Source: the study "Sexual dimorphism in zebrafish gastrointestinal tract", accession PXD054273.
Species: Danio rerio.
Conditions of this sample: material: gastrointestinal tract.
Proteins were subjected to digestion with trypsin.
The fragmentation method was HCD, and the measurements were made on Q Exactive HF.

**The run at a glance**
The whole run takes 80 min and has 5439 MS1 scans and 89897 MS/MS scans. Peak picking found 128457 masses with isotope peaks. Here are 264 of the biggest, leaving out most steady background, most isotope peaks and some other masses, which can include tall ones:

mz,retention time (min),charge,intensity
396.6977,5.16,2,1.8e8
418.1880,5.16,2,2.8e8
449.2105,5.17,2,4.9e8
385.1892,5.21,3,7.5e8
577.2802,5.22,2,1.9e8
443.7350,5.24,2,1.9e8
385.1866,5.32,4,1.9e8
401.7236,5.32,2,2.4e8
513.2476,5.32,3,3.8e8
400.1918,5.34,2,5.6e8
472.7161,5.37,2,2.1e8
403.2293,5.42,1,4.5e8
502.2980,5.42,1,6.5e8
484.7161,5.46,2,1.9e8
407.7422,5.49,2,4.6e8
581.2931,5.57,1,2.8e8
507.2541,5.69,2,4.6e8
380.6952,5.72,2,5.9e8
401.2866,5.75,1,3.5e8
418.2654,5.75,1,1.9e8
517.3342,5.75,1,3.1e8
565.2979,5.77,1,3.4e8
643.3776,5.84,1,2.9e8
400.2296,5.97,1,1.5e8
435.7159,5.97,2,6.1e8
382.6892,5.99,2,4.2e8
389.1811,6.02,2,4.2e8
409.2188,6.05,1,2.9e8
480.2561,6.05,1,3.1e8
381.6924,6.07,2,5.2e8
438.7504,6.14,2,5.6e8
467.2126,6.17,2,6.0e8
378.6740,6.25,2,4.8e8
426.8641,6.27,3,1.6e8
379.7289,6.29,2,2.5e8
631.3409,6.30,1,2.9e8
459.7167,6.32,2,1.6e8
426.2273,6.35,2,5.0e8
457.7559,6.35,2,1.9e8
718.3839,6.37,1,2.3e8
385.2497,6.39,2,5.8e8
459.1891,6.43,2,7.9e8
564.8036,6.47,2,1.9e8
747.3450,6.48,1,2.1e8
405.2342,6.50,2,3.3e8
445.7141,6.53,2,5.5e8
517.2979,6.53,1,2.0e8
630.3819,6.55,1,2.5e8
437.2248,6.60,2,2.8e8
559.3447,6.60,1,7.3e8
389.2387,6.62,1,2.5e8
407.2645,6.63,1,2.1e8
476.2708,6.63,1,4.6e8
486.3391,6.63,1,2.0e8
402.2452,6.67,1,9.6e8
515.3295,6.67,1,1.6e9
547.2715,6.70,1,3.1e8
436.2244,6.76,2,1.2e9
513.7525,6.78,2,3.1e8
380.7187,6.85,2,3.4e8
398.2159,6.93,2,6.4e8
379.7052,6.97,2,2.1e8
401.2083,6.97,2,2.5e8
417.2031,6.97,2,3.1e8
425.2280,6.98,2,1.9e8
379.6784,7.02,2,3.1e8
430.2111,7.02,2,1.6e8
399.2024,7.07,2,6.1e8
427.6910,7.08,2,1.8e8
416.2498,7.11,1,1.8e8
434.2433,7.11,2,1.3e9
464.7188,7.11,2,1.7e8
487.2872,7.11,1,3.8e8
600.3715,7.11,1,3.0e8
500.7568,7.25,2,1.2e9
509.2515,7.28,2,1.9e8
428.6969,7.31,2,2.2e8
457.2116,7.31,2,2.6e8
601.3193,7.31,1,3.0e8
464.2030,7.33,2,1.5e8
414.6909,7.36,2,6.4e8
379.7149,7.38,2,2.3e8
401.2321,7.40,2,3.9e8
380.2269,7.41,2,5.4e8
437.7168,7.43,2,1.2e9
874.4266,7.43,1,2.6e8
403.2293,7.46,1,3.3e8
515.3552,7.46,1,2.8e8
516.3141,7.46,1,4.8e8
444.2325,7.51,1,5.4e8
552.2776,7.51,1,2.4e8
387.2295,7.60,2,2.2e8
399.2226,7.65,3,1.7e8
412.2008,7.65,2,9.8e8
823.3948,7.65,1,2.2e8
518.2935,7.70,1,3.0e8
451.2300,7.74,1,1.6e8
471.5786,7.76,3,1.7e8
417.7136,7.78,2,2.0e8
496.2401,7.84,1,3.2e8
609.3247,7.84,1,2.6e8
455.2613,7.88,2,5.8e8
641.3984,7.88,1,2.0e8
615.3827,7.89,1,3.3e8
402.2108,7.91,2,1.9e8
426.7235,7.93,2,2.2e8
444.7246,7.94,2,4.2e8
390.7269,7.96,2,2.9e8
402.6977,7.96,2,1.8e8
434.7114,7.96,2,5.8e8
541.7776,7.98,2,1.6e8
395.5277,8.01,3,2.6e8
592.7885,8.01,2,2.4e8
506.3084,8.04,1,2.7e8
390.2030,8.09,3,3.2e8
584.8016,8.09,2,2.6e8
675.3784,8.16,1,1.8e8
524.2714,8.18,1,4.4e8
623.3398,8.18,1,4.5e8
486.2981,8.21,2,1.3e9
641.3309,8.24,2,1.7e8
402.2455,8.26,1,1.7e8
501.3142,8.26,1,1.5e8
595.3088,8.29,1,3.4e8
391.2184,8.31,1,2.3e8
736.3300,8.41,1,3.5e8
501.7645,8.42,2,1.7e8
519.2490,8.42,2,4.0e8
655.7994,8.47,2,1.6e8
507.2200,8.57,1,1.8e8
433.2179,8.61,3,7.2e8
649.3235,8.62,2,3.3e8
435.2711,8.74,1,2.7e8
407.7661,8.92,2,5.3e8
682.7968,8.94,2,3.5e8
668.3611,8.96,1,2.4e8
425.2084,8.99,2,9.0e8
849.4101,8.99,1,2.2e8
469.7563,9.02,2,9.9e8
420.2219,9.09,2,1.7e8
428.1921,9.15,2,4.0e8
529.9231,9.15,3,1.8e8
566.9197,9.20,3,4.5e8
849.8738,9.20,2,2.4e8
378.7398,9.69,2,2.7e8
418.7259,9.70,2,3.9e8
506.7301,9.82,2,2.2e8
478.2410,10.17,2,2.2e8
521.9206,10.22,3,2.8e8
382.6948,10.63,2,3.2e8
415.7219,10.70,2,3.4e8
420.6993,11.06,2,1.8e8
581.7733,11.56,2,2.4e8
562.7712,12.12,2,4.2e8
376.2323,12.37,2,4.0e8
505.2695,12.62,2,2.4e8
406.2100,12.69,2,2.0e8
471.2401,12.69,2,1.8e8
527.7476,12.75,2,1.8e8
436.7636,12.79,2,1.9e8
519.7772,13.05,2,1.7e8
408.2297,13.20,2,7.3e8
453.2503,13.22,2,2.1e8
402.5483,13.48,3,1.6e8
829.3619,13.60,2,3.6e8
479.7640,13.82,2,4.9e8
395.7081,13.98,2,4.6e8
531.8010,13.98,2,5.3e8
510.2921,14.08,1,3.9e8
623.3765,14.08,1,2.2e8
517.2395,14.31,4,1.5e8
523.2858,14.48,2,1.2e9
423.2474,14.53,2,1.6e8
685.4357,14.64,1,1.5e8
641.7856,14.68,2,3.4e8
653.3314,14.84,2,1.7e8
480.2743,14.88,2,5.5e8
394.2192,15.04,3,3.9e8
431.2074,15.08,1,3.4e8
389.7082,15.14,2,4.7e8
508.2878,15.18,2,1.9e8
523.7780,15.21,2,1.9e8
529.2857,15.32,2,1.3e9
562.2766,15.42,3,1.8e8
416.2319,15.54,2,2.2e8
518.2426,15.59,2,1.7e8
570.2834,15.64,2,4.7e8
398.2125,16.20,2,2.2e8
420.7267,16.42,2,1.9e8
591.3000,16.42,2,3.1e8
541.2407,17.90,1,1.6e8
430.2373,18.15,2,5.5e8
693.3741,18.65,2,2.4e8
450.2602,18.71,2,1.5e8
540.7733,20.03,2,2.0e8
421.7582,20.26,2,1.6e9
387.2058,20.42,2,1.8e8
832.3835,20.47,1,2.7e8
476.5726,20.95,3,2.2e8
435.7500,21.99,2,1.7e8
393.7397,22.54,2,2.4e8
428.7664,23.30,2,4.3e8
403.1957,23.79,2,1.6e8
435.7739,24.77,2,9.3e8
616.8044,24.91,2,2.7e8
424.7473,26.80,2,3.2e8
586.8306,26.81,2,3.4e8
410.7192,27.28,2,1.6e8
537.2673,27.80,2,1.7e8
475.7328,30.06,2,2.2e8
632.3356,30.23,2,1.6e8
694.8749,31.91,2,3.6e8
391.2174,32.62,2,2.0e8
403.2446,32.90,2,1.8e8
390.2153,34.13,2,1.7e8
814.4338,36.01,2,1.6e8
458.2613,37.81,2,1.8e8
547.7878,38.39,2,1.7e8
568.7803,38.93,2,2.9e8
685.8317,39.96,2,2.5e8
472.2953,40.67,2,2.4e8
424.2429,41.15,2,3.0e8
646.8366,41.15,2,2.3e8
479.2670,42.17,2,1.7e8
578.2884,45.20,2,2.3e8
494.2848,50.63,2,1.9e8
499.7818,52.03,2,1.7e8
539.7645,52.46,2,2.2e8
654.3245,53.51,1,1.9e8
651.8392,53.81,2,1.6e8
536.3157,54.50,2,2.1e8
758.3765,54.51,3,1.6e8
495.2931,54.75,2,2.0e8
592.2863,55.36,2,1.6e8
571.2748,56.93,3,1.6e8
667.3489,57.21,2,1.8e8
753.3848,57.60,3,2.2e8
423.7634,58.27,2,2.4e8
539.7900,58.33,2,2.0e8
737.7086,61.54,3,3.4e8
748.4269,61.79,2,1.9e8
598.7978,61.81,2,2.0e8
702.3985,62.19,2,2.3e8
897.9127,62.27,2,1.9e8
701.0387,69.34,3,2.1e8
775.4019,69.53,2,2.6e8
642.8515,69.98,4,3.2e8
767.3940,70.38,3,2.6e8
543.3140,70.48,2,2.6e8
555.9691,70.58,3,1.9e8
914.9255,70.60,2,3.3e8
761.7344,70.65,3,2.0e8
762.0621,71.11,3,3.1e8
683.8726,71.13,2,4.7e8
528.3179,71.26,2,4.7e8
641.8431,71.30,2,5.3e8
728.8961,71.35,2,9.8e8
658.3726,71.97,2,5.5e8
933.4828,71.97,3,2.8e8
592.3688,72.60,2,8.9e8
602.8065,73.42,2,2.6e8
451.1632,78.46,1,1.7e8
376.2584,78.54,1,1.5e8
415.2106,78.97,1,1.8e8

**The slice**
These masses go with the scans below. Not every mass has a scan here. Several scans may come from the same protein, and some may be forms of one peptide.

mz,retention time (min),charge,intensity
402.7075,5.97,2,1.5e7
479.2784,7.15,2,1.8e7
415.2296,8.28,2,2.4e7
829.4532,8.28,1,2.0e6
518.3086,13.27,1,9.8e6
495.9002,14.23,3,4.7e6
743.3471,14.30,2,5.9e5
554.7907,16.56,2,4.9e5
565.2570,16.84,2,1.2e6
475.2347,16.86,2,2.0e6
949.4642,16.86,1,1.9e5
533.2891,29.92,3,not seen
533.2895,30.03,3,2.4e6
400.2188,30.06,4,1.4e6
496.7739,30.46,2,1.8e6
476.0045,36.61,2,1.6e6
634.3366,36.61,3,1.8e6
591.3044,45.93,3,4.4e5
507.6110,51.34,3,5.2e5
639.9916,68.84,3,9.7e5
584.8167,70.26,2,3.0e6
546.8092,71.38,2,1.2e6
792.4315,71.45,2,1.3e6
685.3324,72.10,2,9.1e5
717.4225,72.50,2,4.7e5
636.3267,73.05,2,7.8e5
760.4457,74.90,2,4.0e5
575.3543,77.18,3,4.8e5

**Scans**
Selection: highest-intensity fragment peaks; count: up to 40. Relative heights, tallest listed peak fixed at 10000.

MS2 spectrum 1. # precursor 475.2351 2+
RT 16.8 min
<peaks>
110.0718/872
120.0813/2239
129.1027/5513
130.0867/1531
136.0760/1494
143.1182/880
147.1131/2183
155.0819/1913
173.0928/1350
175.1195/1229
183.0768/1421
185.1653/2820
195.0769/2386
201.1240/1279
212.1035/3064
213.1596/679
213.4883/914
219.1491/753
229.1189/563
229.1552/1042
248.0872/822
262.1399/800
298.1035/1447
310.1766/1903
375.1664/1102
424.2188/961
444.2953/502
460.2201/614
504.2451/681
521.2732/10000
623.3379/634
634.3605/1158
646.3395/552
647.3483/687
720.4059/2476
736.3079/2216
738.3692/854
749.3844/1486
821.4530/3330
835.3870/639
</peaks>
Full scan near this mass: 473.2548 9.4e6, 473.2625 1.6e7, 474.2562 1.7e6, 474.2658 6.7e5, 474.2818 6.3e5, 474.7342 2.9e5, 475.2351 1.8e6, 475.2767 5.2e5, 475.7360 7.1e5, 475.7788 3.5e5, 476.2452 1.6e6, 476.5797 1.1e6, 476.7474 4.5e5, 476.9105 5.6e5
Peptide matches:
1) EADLPNYK	99%
Source protein: Nuclear cap-binding protein subunit 1 isoform X1 (ncbp1, A0AC58H8Y9)
Peaks accounted for: 521.2732 = y4, 129.1027 = y1-H2O, 147.1131 = y1, 310.1766 = y2, 130.0867 = y1-NH3, 136.0760 = imm(Y), 749.3844 = y6, 298.1035 = b3-H2O, 183.0768 = b2-H2O, 173.0928 = a2, 634.3605 = y5, 375.1664 = int PNY, 424.2188 = y3, 504.2451 = y4-NH3

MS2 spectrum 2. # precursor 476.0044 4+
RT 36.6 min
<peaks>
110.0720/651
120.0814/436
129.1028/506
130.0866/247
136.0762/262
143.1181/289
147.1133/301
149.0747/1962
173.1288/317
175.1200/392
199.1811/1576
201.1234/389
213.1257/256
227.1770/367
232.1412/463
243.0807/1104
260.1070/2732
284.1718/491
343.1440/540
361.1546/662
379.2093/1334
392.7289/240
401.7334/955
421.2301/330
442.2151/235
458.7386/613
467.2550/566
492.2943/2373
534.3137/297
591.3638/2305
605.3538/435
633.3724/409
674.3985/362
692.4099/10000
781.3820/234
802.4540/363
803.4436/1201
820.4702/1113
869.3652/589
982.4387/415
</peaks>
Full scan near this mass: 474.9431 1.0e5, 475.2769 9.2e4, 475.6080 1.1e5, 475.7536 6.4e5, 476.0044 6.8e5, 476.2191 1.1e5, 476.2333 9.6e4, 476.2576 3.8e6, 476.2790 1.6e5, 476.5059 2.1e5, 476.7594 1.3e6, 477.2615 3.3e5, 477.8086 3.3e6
Peptide matches:
1) ILLDEHTSADLSALHHK via the M+1 peak	90%
Source protein: GTPase IMAP family member 8 (LOC100007727, A0AB32TFF9)
Peaks accounted for: 199.1811 = a2, 110.0720 = imm(H), 129.1028 = y1-H2O, 284.1718 = y2, 605.3538 = y5, 227.1770 = b2, 421.2301 = y3, 147.1133 = y1, 534.3137 = y4, 130.0866 = y1-NH3

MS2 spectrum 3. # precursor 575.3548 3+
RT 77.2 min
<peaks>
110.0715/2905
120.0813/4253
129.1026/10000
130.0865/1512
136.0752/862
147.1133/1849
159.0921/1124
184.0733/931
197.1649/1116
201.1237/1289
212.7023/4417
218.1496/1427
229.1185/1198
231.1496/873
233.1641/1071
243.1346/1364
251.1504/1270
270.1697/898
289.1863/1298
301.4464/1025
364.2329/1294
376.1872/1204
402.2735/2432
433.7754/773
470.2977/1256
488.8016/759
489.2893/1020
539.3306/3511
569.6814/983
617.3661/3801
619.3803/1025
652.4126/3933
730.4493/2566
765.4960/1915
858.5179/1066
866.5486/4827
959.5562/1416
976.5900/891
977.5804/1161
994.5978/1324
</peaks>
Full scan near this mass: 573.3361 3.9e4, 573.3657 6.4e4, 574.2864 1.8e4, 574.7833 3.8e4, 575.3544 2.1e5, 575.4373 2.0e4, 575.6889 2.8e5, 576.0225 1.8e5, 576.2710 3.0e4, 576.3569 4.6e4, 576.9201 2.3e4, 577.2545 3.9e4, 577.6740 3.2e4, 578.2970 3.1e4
Peptide matches:
1) KIEVFLQTLLHLAAK	99%
Source protein: Nuclear cap-binding protein subunit 1 isoform X1 (ncbp1, A0AC58H8Y9)
Peaks accounted for: 129.1026 = y1-H2O, 866.5486 = y8, 120.0813 = imm(F), 652.4126 = y6, 617.3661 = b5, 539.3306 = y5, 110.0715 = imm(H), 730.4493 = b6, 402.2735 = y4, 765.4960 = y7, 147.1133 = y1, 130.0865 = y1-NH3, 218.1496 = y2, 959.5562 = b8, 243.1346 = int IE, 994.5978 = y9, 289.1863 = y3, 364.2329 = int LLH, 201.1237 = y2-NH3, 251.1504 = int LH, 470.2977 = b4, 376.1872 = int EVF, 229.1185 = int EV, 977.5804 = y9-NH3, 858.5179 = b7, 619.3803 = y11-NH3²⁺, 489.2893 = y9-NH3²⁺, 569.6814 = precursor-NH3³⁺, 270.1697 = y5²⁺, 976.5900 = y9-H2O, 433.7754 = y8²⁺, 488.8016 = y9-H2O²⁺

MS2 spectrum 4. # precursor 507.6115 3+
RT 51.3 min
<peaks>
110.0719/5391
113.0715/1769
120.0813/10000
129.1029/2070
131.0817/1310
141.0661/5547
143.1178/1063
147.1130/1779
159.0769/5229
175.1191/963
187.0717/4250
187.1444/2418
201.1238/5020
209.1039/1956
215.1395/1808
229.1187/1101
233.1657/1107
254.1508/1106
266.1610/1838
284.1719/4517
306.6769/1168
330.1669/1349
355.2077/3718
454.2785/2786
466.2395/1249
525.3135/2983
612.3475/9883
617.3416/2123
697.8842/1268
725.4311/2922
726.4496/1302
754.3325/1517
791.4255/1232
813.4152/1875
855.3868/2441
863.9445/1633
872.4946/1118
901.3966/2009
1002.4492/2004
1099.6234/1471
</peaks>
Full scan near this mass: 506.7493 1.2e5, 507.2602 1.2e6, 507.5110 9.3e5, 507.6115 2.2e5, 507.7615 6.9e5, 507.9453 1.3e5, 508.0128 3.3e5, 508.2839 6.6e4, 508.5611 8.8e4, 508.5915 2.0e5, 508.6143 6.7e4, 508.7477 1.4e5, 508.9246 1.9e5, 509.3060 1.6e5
Peptide matches:
1) SSISELILQHTHR	65%
Source protein: GTPase IMAP family member 8 (LOC100007727, A0AB32TFF9), if the peptide is right
Peaks accounted for: 110.0719 = imm(H), 617.3416 = y10²⁺, 791.4255 = y6, 175.1191 = y1

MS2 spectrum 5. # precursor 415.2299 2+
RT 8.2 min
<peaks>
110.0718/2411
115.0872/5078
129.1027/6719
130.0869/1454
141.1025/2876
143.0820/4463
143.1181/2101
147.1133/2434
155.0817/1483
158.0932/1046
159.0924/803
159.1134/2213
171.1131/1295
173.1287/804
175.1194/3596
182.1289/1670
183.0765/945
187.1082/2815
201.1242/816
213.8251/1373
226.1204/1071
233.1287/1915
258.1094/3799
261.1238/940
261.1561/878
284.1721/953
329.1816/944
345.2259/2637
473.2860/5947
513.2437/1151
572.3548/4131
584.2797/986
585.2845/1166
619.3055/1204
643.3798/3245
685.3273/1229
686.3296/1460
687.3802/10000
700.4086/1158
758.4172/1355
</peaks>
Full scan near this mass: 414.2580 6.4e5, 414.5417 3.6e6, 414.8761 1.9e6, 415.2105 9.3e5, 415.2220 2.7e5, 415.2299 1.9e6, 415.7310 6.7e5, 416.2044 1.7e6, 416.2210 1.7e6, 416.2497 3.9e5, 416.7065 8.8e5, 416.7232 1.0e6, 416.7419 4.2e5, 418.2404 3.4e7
Peptide matches:
1) AADVQAVR	99%
Source protein: Pyruvate kinase PKM isoform X1 (pkma, A0AC58HSQ6)
Peaks accounted for: 687.3802 = y6, 473.2860 = y4, 115.0872 = a2, 143.0820 = b2, 572.3548 = y5, 258.1094 = b3, 175.1194 = y1, 345.2259 = y3, 143.1181 = int AV-CO, 758.4172 = y7, 171.1131 = int AV, 158.0932 = y1-NH3

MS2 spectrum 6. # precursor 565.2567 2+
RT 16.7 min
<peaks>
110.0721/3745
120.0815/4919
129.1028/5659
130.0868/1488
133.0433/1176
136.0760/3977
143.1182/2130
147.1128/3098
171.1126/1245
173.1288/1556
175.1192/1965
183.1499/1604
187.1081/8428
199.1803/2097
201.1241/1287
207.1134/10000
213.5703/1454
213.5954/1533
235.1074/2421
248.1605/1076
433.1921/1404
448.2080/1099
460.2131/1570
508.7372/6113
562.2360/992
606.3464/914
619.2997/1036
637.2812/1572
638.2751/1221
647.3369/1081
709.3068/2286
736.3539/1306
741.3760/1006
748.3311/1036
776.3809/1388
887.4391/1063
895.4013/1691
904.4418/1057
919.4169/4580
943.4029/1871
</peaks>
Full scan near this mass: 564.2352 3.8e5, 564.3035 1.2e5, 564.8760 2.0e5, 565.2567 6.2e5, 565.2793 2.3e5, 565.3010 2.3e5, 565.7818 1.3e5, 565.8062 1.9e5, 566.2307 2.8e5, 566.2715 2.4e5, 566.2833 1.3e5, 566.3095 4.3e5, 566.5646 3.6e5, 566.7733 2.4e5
Peptide matches:
1) SFFESHHAPA	50%
Source protein: Aminopeptidase (npepps, A0A8M1NSE3), if the peptide is right
Peaks accounted for: 207.1134 = a2, 187.1081 = y2, 120.0815 = imm(F), 110.0721 = imm(H), 235.1074 = b2, 943.4029 = b8, 895.4013 = y8, 433.1921 = int SHHA, 448.2080 = y8²⁺, 619.2997 = y6, 748.3311 = y7

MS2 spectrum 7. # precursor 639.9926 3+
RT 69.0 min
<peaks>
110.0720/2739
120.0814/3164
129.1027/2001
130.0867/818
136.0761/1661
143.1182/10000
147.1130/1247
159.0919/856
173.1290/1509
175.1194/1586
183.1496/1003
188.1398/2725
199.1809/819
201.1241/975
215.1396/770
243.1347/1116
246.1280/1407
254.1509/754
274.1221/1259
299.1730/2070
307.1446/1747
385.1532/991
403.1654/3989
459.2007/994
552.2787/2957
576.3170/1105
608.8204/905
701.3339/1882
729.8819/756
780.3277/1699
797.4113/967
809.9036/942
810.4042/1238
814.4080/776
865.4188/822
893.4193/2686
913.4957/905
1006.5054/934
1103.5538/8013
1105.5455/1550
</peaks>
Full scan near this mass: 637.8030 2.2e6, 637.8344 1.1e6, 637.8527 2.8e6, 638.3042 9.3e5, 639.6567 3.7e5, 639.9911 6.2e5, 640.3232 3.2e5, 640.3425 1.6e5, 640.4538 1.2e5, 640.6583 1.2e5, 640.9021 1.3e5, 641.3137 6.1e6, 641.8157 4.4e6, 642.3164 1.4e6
Peptide matches: no peptide assigned

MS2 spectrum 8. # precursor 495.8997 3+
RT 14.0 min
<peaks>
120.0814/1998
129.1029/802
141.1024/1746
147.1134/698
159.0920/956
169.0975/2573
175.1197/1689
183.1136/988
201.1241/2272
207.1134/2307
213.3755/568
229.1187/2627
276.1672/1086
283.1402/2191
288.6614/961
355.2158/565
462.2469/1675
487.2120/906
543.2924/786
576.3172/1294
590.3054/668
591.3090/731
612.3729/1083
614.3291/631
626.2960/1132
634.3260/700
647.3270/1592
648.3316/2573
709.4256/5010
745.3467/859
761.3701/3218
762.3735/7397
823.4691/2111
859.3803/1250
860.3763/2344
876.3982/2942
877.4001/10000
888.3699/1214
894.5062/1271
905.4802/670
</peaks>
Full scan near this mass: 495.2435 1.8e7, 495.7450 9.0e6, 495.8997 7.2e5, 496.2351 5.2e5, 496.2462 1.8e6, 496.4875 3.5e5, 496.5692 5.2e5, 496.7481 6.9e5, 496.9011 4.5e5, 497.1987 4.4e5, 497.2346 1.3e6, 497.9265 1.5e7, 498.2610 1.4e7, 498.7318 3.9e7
Peptide matches:
1) SFFESHHAPAAER	90%
Source protein: Aminopeptidase (npepps, A0A8M1NSE3)
Peaks accounted for: 207.1134 = a2, 120.0814 = imm(F), 175.1197 = y1, 626.2960 = y11²⁺, 543.2924 = y5, 614.3291 = y6

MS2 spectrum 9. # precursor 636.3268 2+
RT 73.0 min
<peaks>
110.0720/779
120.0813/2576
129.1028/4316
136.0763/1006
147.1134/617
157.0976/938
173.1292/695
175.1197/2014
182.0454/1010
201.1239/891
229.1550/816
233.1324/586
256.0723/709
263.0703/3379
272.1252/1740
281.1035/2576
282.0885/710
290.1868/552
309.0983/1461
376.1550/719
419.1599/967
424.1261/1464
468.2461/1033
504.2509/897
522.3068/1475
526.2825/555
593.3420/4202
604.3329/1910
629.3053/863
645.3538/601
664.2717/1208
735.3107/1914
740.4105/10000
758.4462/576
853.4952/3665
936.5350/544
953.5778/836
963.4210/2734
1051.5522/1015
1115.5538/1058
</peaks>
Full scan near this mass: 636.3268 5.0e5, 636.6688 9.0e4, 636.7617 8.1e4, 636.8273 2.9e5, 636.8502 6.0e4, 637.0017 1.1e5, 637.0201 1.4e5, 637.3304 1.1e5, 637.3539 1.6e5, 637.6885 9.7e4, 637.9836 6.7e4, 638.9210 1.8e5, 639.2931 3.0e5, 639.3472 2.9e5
Peptide matches:
1) GVDM(ox)IFASFIR	99%
Source protein: Pyruvate kinase PKM isoform X1 (pkma, A0AC58HSQ6)
Peaks accounted for: 740.4105 = y6, 129.1028 = a2, 593.3420 = y5, 853.4952 = y7, 263.0703 = int DM(ox), 120.0813 = imm(F), 175.1197 = y1, 604.3329 = precursor-CH4SO²⁺, 272.1252 = b3, 522.3068 = y4, 1115.5538 = y9, 468.2461 = b5-CH4SO, 419.1599 = b4, 157.0976 = b2, 376.1550 = int DM(ox)I, 936.5350 = y8-CH4SO

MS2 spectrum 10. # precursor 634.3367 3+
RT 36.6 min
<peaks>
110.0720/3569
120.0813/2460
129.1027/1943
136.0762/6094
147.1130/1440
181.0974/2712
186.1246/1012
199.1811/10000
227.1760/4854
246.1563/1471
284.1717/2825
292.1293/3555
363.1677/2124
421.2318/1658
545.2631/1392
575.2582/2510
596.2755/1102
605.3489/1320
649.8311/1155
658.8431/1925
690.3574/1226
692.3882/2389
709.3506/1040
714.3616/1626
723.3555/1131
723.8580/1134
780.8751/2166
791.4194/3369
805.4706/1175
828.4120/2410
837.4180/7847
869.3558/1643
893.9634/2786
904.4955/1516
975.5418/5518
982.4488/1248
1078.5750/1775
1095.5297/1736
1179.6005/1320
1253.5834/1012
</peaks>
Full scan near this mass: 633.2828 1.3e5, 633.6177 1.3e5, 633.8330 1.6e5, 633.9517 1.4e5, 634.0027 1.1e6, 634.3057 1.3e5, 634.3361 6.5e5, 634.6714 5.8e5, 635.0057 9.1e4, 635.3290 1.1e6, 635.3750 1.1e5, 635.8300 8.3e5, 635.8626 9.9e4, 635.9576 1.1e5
Peptide matches:
1) ILLDEHTSADLSALHHK via the M+1 peak	99%
Source protein: GTPase IMAP family member 8 (LOC100007727, A0AB32TFF9)
Peaks accounted for: 199.1811 = a2, 837.4180 = y15²⁺, 227.1760 = b2, 110.0720 = imm(H), 284.1717 = y2, 893.9634 = y16²⁺, 828.4120 = y15-H2O²⁺, 692.3882 = y6, 780.8751 = y14²⁺, 129.1027 = y1-H2O, 658.8431 = y12²⁺, 1078.5750 = y10, 1095.5297 = b10, 421.2318 = y3, 714.3616 = y13-H2O²⁺, 147.1130 = y1, 605.3489 = y5, 1179.6005 = y11, 805.4706 = y7, 649.8311 = y12-H2O²⁺, 723.8580 = y13²⁺ iso1, 723.3555 = y13²⁺

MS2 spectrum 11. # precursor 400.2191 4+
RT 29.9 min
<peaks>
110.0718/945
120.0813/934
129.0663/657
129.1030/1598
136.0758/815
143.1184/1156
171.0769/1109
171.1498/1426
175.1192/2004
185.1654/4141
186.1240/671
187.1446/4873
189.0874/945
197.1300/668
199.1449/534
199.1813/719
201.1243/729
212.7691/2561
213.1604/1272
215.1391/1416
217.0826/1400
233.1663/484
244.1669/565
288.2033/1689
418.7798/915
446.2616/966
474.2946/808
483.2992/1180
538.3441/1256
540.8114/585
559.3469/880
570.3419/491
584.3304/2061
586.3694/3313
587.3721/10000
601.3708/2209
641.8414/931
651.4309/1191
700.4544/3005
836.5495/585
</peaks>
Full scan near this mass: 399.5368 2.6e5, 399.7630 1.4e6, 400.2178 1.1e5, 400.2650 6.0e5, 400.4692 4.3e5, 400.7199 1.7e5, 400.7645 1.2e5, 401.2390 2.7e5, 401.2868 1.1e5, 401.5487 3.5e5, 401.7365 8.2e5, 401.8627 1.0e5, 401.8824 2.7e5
Peptide matches:
1) TLTDSDEGKLHILR	99%
Source protein: Nuclear cap-binding protein subunit 1 isoform X1 (ncbp1, A0AC58H8Y9)
Peaks accounted for: 187.1446 = a2, 584.3304 = y10²⁺, 175.1192 = y1, 288.2033 = y2, 215.1391 = b2, 538.3441 = y4, 651.4309 = y5, 483.2992 = y8²⁺, 110.0718 = imm(H), 641.8414 = y11²⁺, 418.7798 = y7²⁺, 474.2946 = y8-H2O²⁺, 197.1300 = b2-H2O, 540.8114 = y9²⁺, 836.5495 = y7

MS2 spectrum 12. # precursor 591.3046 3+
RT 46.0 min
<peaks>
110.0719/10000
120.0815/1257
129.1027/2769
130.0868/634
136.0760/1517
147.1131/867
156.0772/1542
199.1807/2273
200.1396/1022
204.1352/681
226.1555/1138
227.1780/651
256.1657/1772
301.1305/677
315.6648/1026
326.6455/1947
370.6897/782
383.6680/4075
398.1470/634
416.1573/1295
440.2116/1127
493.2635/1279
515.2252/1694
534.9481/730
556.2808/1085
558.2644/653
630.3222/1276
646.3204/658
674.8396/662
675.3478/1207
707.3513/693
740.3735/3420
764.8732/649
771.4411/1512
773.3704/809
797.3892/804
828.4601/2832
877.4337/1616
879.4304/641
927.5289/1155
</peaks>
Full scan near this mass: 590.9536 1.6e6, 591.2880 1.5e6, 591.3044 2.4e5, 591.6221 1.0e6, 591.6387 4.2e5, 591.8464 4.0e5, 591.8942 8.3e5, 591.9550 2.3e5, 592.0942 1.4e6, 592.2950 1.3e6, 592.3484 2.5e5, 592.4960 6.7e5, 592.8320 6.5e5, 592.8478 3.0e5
Peptide matches:
1) LTNTHSSHC(cam)KFSKPK	25%
2) ILLDEHTSADLSALHH	10%
The fragments do not clearly separate these candidates.
Peaks accounted for (top candidate): 110.0719 = imm(H), 129.1027 = y1-H2O, 120.0815 = imm(F), 226.1555 = y2-H2O, 147.1131 = y1, 764.8732 = b13²⁺, 130.0868 = y1-NH3

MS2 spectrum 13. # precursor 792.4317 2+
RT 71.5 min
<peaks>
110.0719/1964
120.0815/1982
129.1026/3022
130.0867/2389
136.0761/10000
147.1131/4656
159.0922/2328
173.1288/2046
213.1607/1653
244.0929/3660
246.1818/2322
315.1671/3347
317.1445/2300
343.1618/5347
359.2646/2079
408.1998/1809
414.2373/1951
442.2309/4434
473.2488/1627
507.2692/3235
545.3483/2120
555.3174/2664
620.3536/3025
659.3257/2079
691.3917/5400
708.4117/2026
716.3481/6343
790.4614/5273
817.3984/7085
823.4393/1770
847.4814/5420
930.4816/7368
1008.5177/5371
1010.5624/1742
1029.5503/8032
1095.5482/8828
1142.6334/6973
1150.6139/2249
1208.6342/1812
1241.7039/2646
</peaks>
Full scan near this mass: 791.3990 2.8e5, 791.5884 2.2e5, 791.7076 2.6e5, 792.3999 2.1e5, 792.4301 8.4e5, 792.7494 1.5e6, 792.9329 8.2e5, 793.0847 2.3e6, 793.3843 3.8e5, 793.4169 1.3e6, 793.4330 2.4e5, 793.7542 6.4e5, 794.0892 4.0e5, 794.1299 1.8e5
Peptide matches:
1) AGDVVIVLTGWRPGSG	99%
Source protein: Pyruvate kinase PKM isoform X1 (pkma, A0AC58HSQ6)
Peaks accounted for: 1029.5503 = y10, 930.4816 = y9, 817.3984 = y8, 1142.6334 = y11, 716.3481 = y7, 343.1618 = b4, 442.2309 = b5, 244.0929 = b3, 315.1671 = a4, 555.3174 = b6, 1241.7039 = y12, 159.0922 = imm(W), 317.1445 = y4, 659.3257 = y6, 414.2373 = a5, 213.1607 = int VI, 473.2488 = y5

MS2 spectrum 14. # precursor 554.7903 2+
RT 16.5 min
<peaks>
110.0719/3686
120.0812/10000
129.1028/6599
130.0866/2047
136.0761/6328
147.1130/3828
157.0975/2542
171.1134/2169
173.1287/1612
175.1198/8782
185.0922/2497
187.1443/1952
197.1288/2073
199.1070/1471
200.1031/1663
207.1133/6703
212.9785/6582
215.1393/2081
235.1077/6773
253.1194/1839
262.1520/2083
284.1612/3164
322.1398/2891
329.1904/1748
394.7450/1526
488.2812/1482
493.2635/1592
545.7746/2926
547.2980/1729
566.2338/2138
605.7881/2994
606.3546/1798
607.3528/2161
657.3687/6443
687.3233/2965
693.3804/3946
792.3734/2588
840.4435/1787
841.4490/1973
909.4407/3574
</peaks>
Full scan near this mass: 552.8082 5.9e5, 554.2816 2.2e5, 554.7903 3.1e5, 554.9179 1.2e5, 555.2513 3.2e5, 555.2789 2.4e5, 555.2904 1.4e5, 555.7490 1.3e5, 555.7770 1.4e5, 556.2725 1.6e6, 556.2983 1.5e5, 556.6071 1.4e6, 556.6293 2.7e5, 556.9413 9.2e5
Peptide matches:
1) SFIRDEVSR	30%
Source protein: GTPase IMAP family member 8 (LOC100007727, A0AB32TFF9), if the peptide is right
Peaks accounted for: 120.0812 = imm(F), 175.1198 = y1, 235.1077 = b2, 207.1133 = a2, 262.1520 = y2

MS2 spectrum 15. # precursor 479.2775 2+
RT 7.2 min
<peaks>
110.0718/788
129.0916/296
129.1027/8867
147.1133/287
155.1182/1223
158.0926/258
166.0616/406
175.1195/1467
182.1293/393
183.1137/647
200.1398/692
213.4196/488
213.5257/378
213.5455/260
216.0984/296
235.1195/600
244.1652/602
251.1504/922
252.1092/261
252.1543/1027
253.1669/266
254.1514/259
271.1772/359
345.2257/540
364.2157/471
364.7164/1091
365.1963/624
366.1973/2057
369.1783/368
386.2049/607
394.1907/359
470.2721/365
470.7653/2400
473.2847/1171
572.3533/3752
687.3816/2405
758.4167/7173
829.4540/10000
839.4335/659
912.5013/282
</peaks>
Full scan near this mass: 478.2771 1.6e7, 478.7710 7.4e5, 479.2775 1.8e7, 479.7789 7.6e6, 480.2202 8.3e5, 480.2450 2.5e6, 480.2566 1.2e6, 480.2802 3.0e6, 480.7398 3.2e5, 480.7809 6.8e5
Relative to scan 5, this peptide measures about 128.10 Da heavier. The peaks in common include scan 5's y1, y3, y4, y5, y6 and y7. Moved by the same mass: that scan's b2 to 271.1772 (b3 here), b3 to 386.2049 (b4 here).
Peptide matches:
1) KAADVQAVR	99%
Source protein: Pyruvate kinase PKM isoform X1 (pkma, A0AC58HSQ6)
Peaks accounted for: 829.4540 = y8, 758.4167 = y7, 572.3533 = y5, 687.3816 = y6, 470.7653 = precursor-NH3²⁺, 175.1195 = y1, 473.2847 = y4, 200.1398 = b2, 183.1137 = b2-NH3, 386.2049 = b4, 345.2257 = y3, 182.1293 = b2-H2O, 369.1783 = b4-NH3, 470.2721 = precursor-H2O²⁺, 271.1772 = b3, 253.1669 = b3-H2O, 254.1514 = b3-NH3, 158.0926 = y1-NH3

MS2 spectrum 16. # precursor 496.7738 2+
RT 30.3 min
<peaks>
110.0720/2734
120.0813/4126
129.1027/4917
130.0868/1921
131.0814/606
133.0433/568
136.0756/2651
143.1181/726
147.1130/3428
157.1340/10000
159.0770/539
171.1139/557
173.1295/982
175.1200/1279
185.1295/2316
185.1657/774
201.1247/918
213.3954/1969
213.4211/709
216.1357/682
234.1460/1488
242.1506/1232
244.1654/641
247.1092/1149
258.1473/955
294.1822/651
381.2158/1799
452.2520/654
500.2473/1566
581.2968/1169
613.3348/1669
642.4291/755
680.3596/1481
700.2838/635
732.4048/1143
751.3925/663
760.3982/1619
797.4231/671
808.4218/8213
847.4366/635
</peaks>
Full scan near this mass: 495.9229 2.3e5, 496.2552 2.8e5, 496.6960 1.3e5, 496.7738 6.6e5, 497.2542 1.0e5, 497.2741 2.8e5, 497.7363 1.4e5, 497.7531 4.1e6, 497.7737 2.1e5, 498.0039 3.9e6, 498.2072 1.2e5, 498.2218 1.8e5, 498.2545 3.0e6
Peptide matches:
1) AIGAVEASFK	99%
Source protein: Pyruvate kinase PKM isoform X1 (pkma, A0AC58HSQ6)
Peaks accounted for: 157.1340 = a2, 808.4218 = y8, 129.1027 = y1-H2O, 120.0813 = imm(F), 147.1130 = y1, 185.1295 = b2, 130.0868 = y1-NH3, 381.2158 = y3, 680.3596 = y6, 242.1506 = b3, 581.2968 = y5, 143.1181 = int IG-CO, 751.3925 = y7, 452.2520 = y4, 294.1822 = y2, 131.0814 = int AS-CO, 171.1139 = int IG, 159.0770 = int AS

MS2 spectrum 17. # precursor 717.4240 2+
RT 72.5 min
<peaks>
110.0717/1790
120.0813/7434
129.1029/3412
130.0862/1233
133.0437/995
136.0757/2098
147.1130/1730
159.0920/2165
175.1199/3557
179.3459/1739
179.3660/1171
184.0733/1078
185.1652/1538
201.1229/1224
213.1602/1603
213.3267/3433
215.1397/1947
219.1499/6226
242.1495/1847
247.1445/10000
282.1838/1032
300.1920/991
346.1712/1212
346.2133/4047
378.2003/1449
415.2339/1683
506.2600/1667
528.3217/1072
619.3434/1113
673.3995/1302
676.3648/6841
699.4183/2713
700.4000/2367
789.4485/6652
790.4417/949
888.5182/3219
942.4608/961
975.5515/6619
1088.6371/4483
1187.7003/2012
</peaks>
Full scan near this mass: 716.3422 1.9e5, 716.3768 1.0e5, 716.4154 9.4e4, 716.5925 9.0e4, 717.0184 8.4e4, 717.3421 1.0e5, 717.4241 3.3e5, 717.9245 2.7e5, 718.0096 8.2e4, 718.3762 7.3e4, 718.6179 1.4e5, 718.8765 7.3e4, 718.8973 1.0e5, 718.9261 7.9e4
Peptide matches:
1) VFVLSVLGIQSSGK	70%
2) VFVLSVLGLQSSGK	30%
The sequence fits with Ile and with Leu.
Source protein: GTPase IMAP family member 8 (LOC100007727, A0AB32TFF9)
Peaks accounted for (top candidate): 247.1445 = b2, 120.0813 = imm(F), 676.3648 = y7, 789.4485 = y8, 975.5515 = y10, 219.1499 = a2, 1088.6371 = y11, 346.2133 = b3, 129.1029 = y1-H2O, 888.5182 = y9, 1187.7003 = y12, 242.1495 = int IQ, 147.1130 = y1, 506.2600 = y5, 213.1602 = int VL, 185.1652 = int VL-CO, 378.2003 = y4, 130.0862 = y1-NH3, 201.1229 = int LS, 619.3434 = y6, 528.3217 = b5-H2O, 282.1838 = int VLS-H2O, 300.1920 = int VLS

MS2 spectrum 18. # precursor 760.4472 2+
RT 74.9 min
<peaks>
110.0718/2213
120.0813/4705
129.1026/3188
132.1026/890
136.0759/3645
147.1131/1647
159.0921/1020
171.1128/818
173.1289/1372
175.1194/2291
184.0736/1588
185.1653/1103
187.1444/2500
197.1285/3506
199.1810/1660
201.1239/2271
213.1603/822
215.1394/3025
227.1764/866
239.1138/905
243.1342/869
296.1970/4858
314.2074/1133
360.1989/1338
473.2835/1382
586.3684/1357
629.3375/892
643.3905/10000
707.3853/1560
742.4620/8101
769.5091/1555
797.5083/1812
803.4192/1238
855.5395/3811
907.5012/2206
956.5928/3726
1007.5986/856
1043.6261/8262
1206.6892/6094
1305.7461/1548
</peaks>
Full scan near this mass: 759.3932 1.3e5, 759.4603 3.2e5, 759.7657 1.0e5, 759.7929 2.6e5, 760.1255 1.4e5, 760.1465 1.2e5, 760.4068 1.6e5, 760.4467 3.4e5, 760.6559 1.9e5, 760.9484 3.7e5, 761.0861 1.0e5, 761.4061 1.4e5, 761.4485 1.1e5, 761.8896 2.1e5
Peptide matches:
1) LTVYSTLVGLLNAR	99%
Source protein: Nuclear cap-binding protein subunit 1 isoform X1 (ncbp1, A0AC58H8Y9)
Peaks accounted for: 643.3905 = y6, 1043.6261 = y10, 742.4620 = y7, 1206.6892 = y11, 296.1970 = b3-H2O, 855.5395 = y8, 956.5928 = y9, 136.0759 = imm(Y), 197.1285 = b2-H2O, 215.1394 = b2, 187.1444 = a2, 175.1194 = y1, 201.1239 = int TV, 199.1810 = int LL-CO, 1305.7461 = y12, 473.2835 = y4, 173.1289 = int TV-CO, 586.3684 = y5, 360.1989 = y3, 314.2074 = b3, 185.1653 = int LV-CO, 227.1764 = int LL, 213.1603 = int LV, 171.1128 = int GL

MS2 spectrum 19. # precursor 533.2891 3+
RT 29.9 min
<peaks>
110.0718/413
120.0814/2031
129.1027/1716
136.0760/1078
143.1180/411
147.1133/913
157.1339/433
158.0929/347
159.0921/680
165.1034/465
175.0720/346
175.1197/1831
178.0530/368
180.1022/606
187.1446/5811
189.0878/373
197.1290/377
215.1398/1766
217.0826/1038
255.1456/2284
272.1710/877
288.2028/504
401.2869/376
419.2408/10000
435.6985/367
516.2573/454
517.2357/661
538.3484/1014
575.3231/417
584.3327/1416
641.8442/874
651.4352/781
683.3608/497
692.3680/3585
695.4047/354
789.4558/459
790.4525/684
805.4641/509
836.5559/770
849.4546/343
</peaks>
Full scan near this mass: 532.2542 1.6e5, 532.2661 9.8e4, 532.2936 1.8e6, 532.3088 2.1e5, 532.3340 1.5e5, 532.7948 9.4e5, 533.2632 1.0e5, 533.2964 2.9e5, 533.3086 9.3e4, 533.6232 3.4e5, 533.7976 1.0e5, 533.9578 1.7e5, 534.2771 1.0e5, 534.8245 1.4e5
Same neutral mass as scan 11, at another charge and at about the same time. Shared peaks include scan 11's b2, y1, y2, y4, y5, y7, y10²⁺ and y11²⁺.
Peptide matches:
1) TLTDSDEGKLHILR	99%
Source protein: Nuclear cap-binding protein subunit 1 isoform X1 (ncbp1, A0AC58H8Y9)
Peaks accounted for: 187.1446 = a2, 692.3680 = y12²⁺, 175.1197 = y1, 215.1398 = b2, 584.3327 = y10²⁺, 217.0826 = int TD, 538.3484 = y4, 641.8442 = y11²⁺, 651.4352 = y5, 836.5559 = y7, 288.2028 = y2, 683.3608 = y12-H2O²⁺, 575.3231 = y10-H2O²⁺, 110.0718 = imm(H), 197.1290 = b2-H2O, 401.2869 = y3, 189.0878 = int TD-CO, 158.0929 = y1-NH3

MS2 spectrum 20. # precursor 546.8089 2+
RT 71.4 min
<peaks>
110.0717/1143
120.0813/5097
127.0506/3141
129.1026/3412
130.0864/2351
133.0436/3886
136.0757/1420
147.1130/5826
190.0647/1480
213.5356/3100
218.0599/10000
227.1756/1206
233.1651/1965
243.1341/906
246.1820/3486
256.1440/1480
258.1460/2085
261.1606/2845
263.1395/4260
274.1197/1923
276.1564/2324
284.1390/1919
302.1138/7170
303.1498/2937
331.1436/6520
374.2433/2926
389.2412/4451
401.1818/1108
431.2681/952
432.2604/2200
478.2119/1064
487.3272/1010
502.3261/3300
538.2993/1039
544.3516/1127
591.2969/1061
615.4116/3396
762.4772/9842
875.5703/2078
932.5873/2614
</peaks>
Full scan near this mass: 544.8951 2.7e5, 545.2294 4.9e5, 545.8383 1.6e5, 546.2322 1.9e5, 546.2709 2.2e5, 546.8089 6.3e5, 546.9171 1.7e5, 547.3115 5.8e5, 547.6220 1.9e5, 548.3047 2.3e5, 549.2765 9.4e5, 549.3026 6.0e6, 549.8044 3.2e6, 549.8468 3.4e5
Peptide matches:
1) C(cam)GIFLILEK	99%
Source protein: PCI domain-containing protein 2 (pcid2, Q5U3P0)
Peaks accounted for: 218.0599 = b2, 762.4772 = y6, 331.1436 = b3, 147.1130 = y1, 120.0813 = imm(F), 389.2412 = y3, 133.0436 = a1, 129.1026 = y1-H2O, 615.4116 = y5, 502.3261 = y4, 303.1498 = a3, 374.2433 = int IFL, 261.1606 = int IF, 932.5873 = y8, 130.0864 = y1-NH3, 276.1564 = y2, 258.1460 = y2-H2O, 875.5703 = y7, 233.1651 = int IF-CO, 190.0647 = a2, 227.1756 = int LI, 478.2119 = b4, 591.2969 = b5, 538.2993 = precursor-NH3²⁺, 487.3272 = int IFLI, 431.2681 = int GIFL, 243.1341 = int LE

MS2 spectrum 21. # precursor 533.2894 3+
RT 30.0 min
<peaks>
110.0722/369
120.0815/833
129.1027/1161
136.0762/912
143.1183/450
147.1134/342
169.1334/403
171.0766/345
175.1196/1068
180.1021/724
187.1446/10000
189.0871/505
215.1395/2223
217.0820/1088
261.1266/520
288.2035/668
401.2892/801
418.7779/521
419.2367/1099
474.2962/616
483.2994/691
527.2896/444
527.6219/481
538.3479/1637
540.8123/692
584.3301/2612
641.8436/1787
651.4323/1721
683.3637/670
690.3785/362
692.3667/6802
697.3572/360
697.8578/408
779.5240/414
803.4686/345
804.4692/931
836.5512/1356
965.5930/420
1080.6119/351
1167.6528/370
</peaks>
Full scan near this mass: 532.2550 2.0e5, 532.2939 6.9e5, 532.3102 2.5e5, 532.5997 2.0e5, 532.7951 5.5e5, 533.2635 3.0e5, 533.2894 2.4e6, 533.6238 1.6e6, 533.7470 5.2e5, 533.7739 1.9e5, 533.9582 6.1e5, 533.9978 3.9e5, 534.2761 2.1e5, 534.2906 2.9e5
The same precursor as scan 19 and at about the same time. Recurring here: scan 19's y2, y3, y4, y5, y7, y10²⁺, y11²⁺ and y12²⁺.
Peptide matches:
1) TLTDSDEGKLHILR	99%
Source protein: Nuclear cap-binding protein subunit 1 isoform X1 (ncbp1, A0AC58H8Y9)
Peaks accounted for: 187.1446 = a2, 692.3667 = y12²⁺, 584.3301 = y10²⁺, 215.1395 = b2, 641.8436 = y11²⁺, 651.4323 = y5, 538.3479 = y4, 836.5512 = y7, 217.0820 = int TD, 175.1196 = y1, 401.2892 = y3, 540.8123 = y9²⁺, 483.2994 = y8²⁺, 683.3637 = y12-H2O²⁺, 288.2035 = y2, 474.2962 = y8-H2O²⁺, 418.7779 = y7²⁺, 189.0871 = int TD-CO, 527.6219 = precursor-H2O³⁺ iso1, 527.2896 = precursor-H2O³⁺, 965.5930 = y8, 779.5240 = y6, 1167.6528 = y10, 110.0722 = imm(H), 1080.6119 = y9

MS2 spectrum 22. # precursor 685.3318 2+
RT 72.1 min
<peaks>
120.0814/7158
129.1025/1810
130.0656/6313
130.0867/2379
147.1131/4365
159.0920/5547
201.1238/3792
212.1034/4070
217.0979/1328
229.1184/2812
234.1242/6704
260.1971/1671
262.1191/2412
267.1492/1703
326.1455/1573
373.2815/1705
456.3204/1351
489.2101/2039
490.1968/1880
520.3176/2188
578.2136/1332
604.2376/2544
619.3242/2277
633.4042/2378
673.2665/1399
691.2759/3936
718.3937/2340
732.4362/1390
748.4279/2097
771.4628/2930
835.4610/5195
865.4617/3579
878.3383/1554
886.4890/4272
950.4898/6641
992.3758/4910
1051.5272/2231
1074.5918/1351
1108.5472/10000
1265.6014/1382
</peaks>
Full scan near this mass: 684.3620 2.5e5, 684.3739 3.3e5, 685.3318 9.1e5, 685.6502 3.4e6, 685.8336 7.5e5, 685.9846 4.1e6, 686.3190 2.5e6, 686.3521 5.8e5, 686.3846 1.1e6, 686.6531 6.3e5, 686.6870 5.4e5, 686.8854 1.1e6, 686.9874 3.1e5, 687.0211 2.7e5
Peptide matches:
1) NFGGEFVEAMIR	90%
Source protein: Nuclear cap-binding protein subunit 1 isoform X1 (ncbp1, A0AC58H8Y9)
Peaks accounted for: 1108.5472 = y10, 120.0814 = imm(F), 234.1242 = a2, 865.4617 = y7, 262.1191 = b2, 718.3937 = y6, 619.3242 = y5, 1051.5272 = y9

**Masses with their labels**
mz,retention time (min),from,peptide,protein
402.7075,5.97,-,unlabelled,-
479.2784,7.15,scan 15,KAADVQAVR,pkma
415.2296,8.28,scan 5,AADVQAVR,pkma
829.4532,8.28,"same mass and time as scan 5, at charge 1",AADVQAVR,pkma
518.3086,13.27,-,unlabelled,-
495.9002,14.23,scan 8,SFFESHHAPAAER,npepps
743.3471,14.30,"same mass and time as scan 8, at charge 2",SFFESHHAPAAER,npepps
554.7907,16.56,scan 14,SFIRDEVSR (only a guess),"GTPase IMAP family member 8 (A0AB32TFF9), if the peptide is right"
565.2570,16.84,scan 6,SFFESHHAPA (uncertain),"npepps, if the peptide is right"
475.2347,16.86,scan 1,EADLPNYK,ncbp1
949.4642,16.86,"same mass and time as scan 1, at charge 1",EADLPNYK,ncbp1
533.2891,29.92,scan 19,TLTDSDEGKLHILR,ncbp1
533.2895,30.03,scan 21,TLTDSDEGKLHILR,ncbp1
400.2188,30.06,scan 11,TLTDSDEGKLHILR,ncbp1
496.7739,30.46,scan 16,AIGAVEASFK,pkma
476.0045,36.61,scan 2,ILLDEHTSADLSALHHK via the M+1 peak,GTPase IMAP family member 8 (A0AB32TFF9)
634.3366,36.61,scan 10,ILLDEHTSADLSALHHK via the M+1 peak,GTPase IMAP family member 8 (A0AB32TFF9)
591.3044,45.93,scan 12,LTNTHSSHC(cam)KFSKPK (only a guess),-
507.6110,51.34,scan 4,SSISELILQHTHR (uncertain),"GTPase IMAP family member 8 (A0AB32TFF9), if the peptide is right"
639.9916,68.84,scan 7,unlabelled,-
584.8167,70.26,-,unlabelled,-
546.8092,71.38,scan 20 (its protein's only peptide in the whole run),C(cam)GIFLILEK,pcid2 (rests on one peptide)
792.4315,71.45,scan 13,AGDVVIVLTGWRPGSG,pkma
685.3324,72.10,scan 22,NFGGEFVEAMIR,ncbp1
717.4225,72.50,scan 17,VFVLSVLGIQSSGK (I or L uncertain),GTPase IMAP family member 8 (A0AB32TFF9)
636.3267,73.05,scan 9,GVDM(ox)IFASFIR,pkma
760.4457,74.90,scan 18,LTVYSTLVGLLNAR,ncbp1
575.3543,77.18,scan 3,KIEVFLQTLLHLAAK,ncbp1

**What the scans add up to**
- Scans 1, 3, 11, 18, 19, 21 and 22: 5 peptides of Nuclear cap-binding protein subunit 1 isoform X1 (ncbp1, A0AC58H8Y9). These scans cover residues 59-66, 84-97, 100-111, 544-558 and 576-589 of its 797 residues.
- Scans 2, 10 and 17: 2 peptides of GTPase IMAP family member 8 (LOC100007727, A0AB32TFF9). These scans cover residues 1764-1780 and 1899-1912 of its 2851 residues. Scans 4 and 14 may belong here too.
- Scans 5, 9, 13, 15 and 16: 5 peptides of Pyruvate kinase PKM isoform X1 (pkma, A0AC58HSQ6). These scans cover residues 260-279, 437-446 and 529-544 of its 555 residues.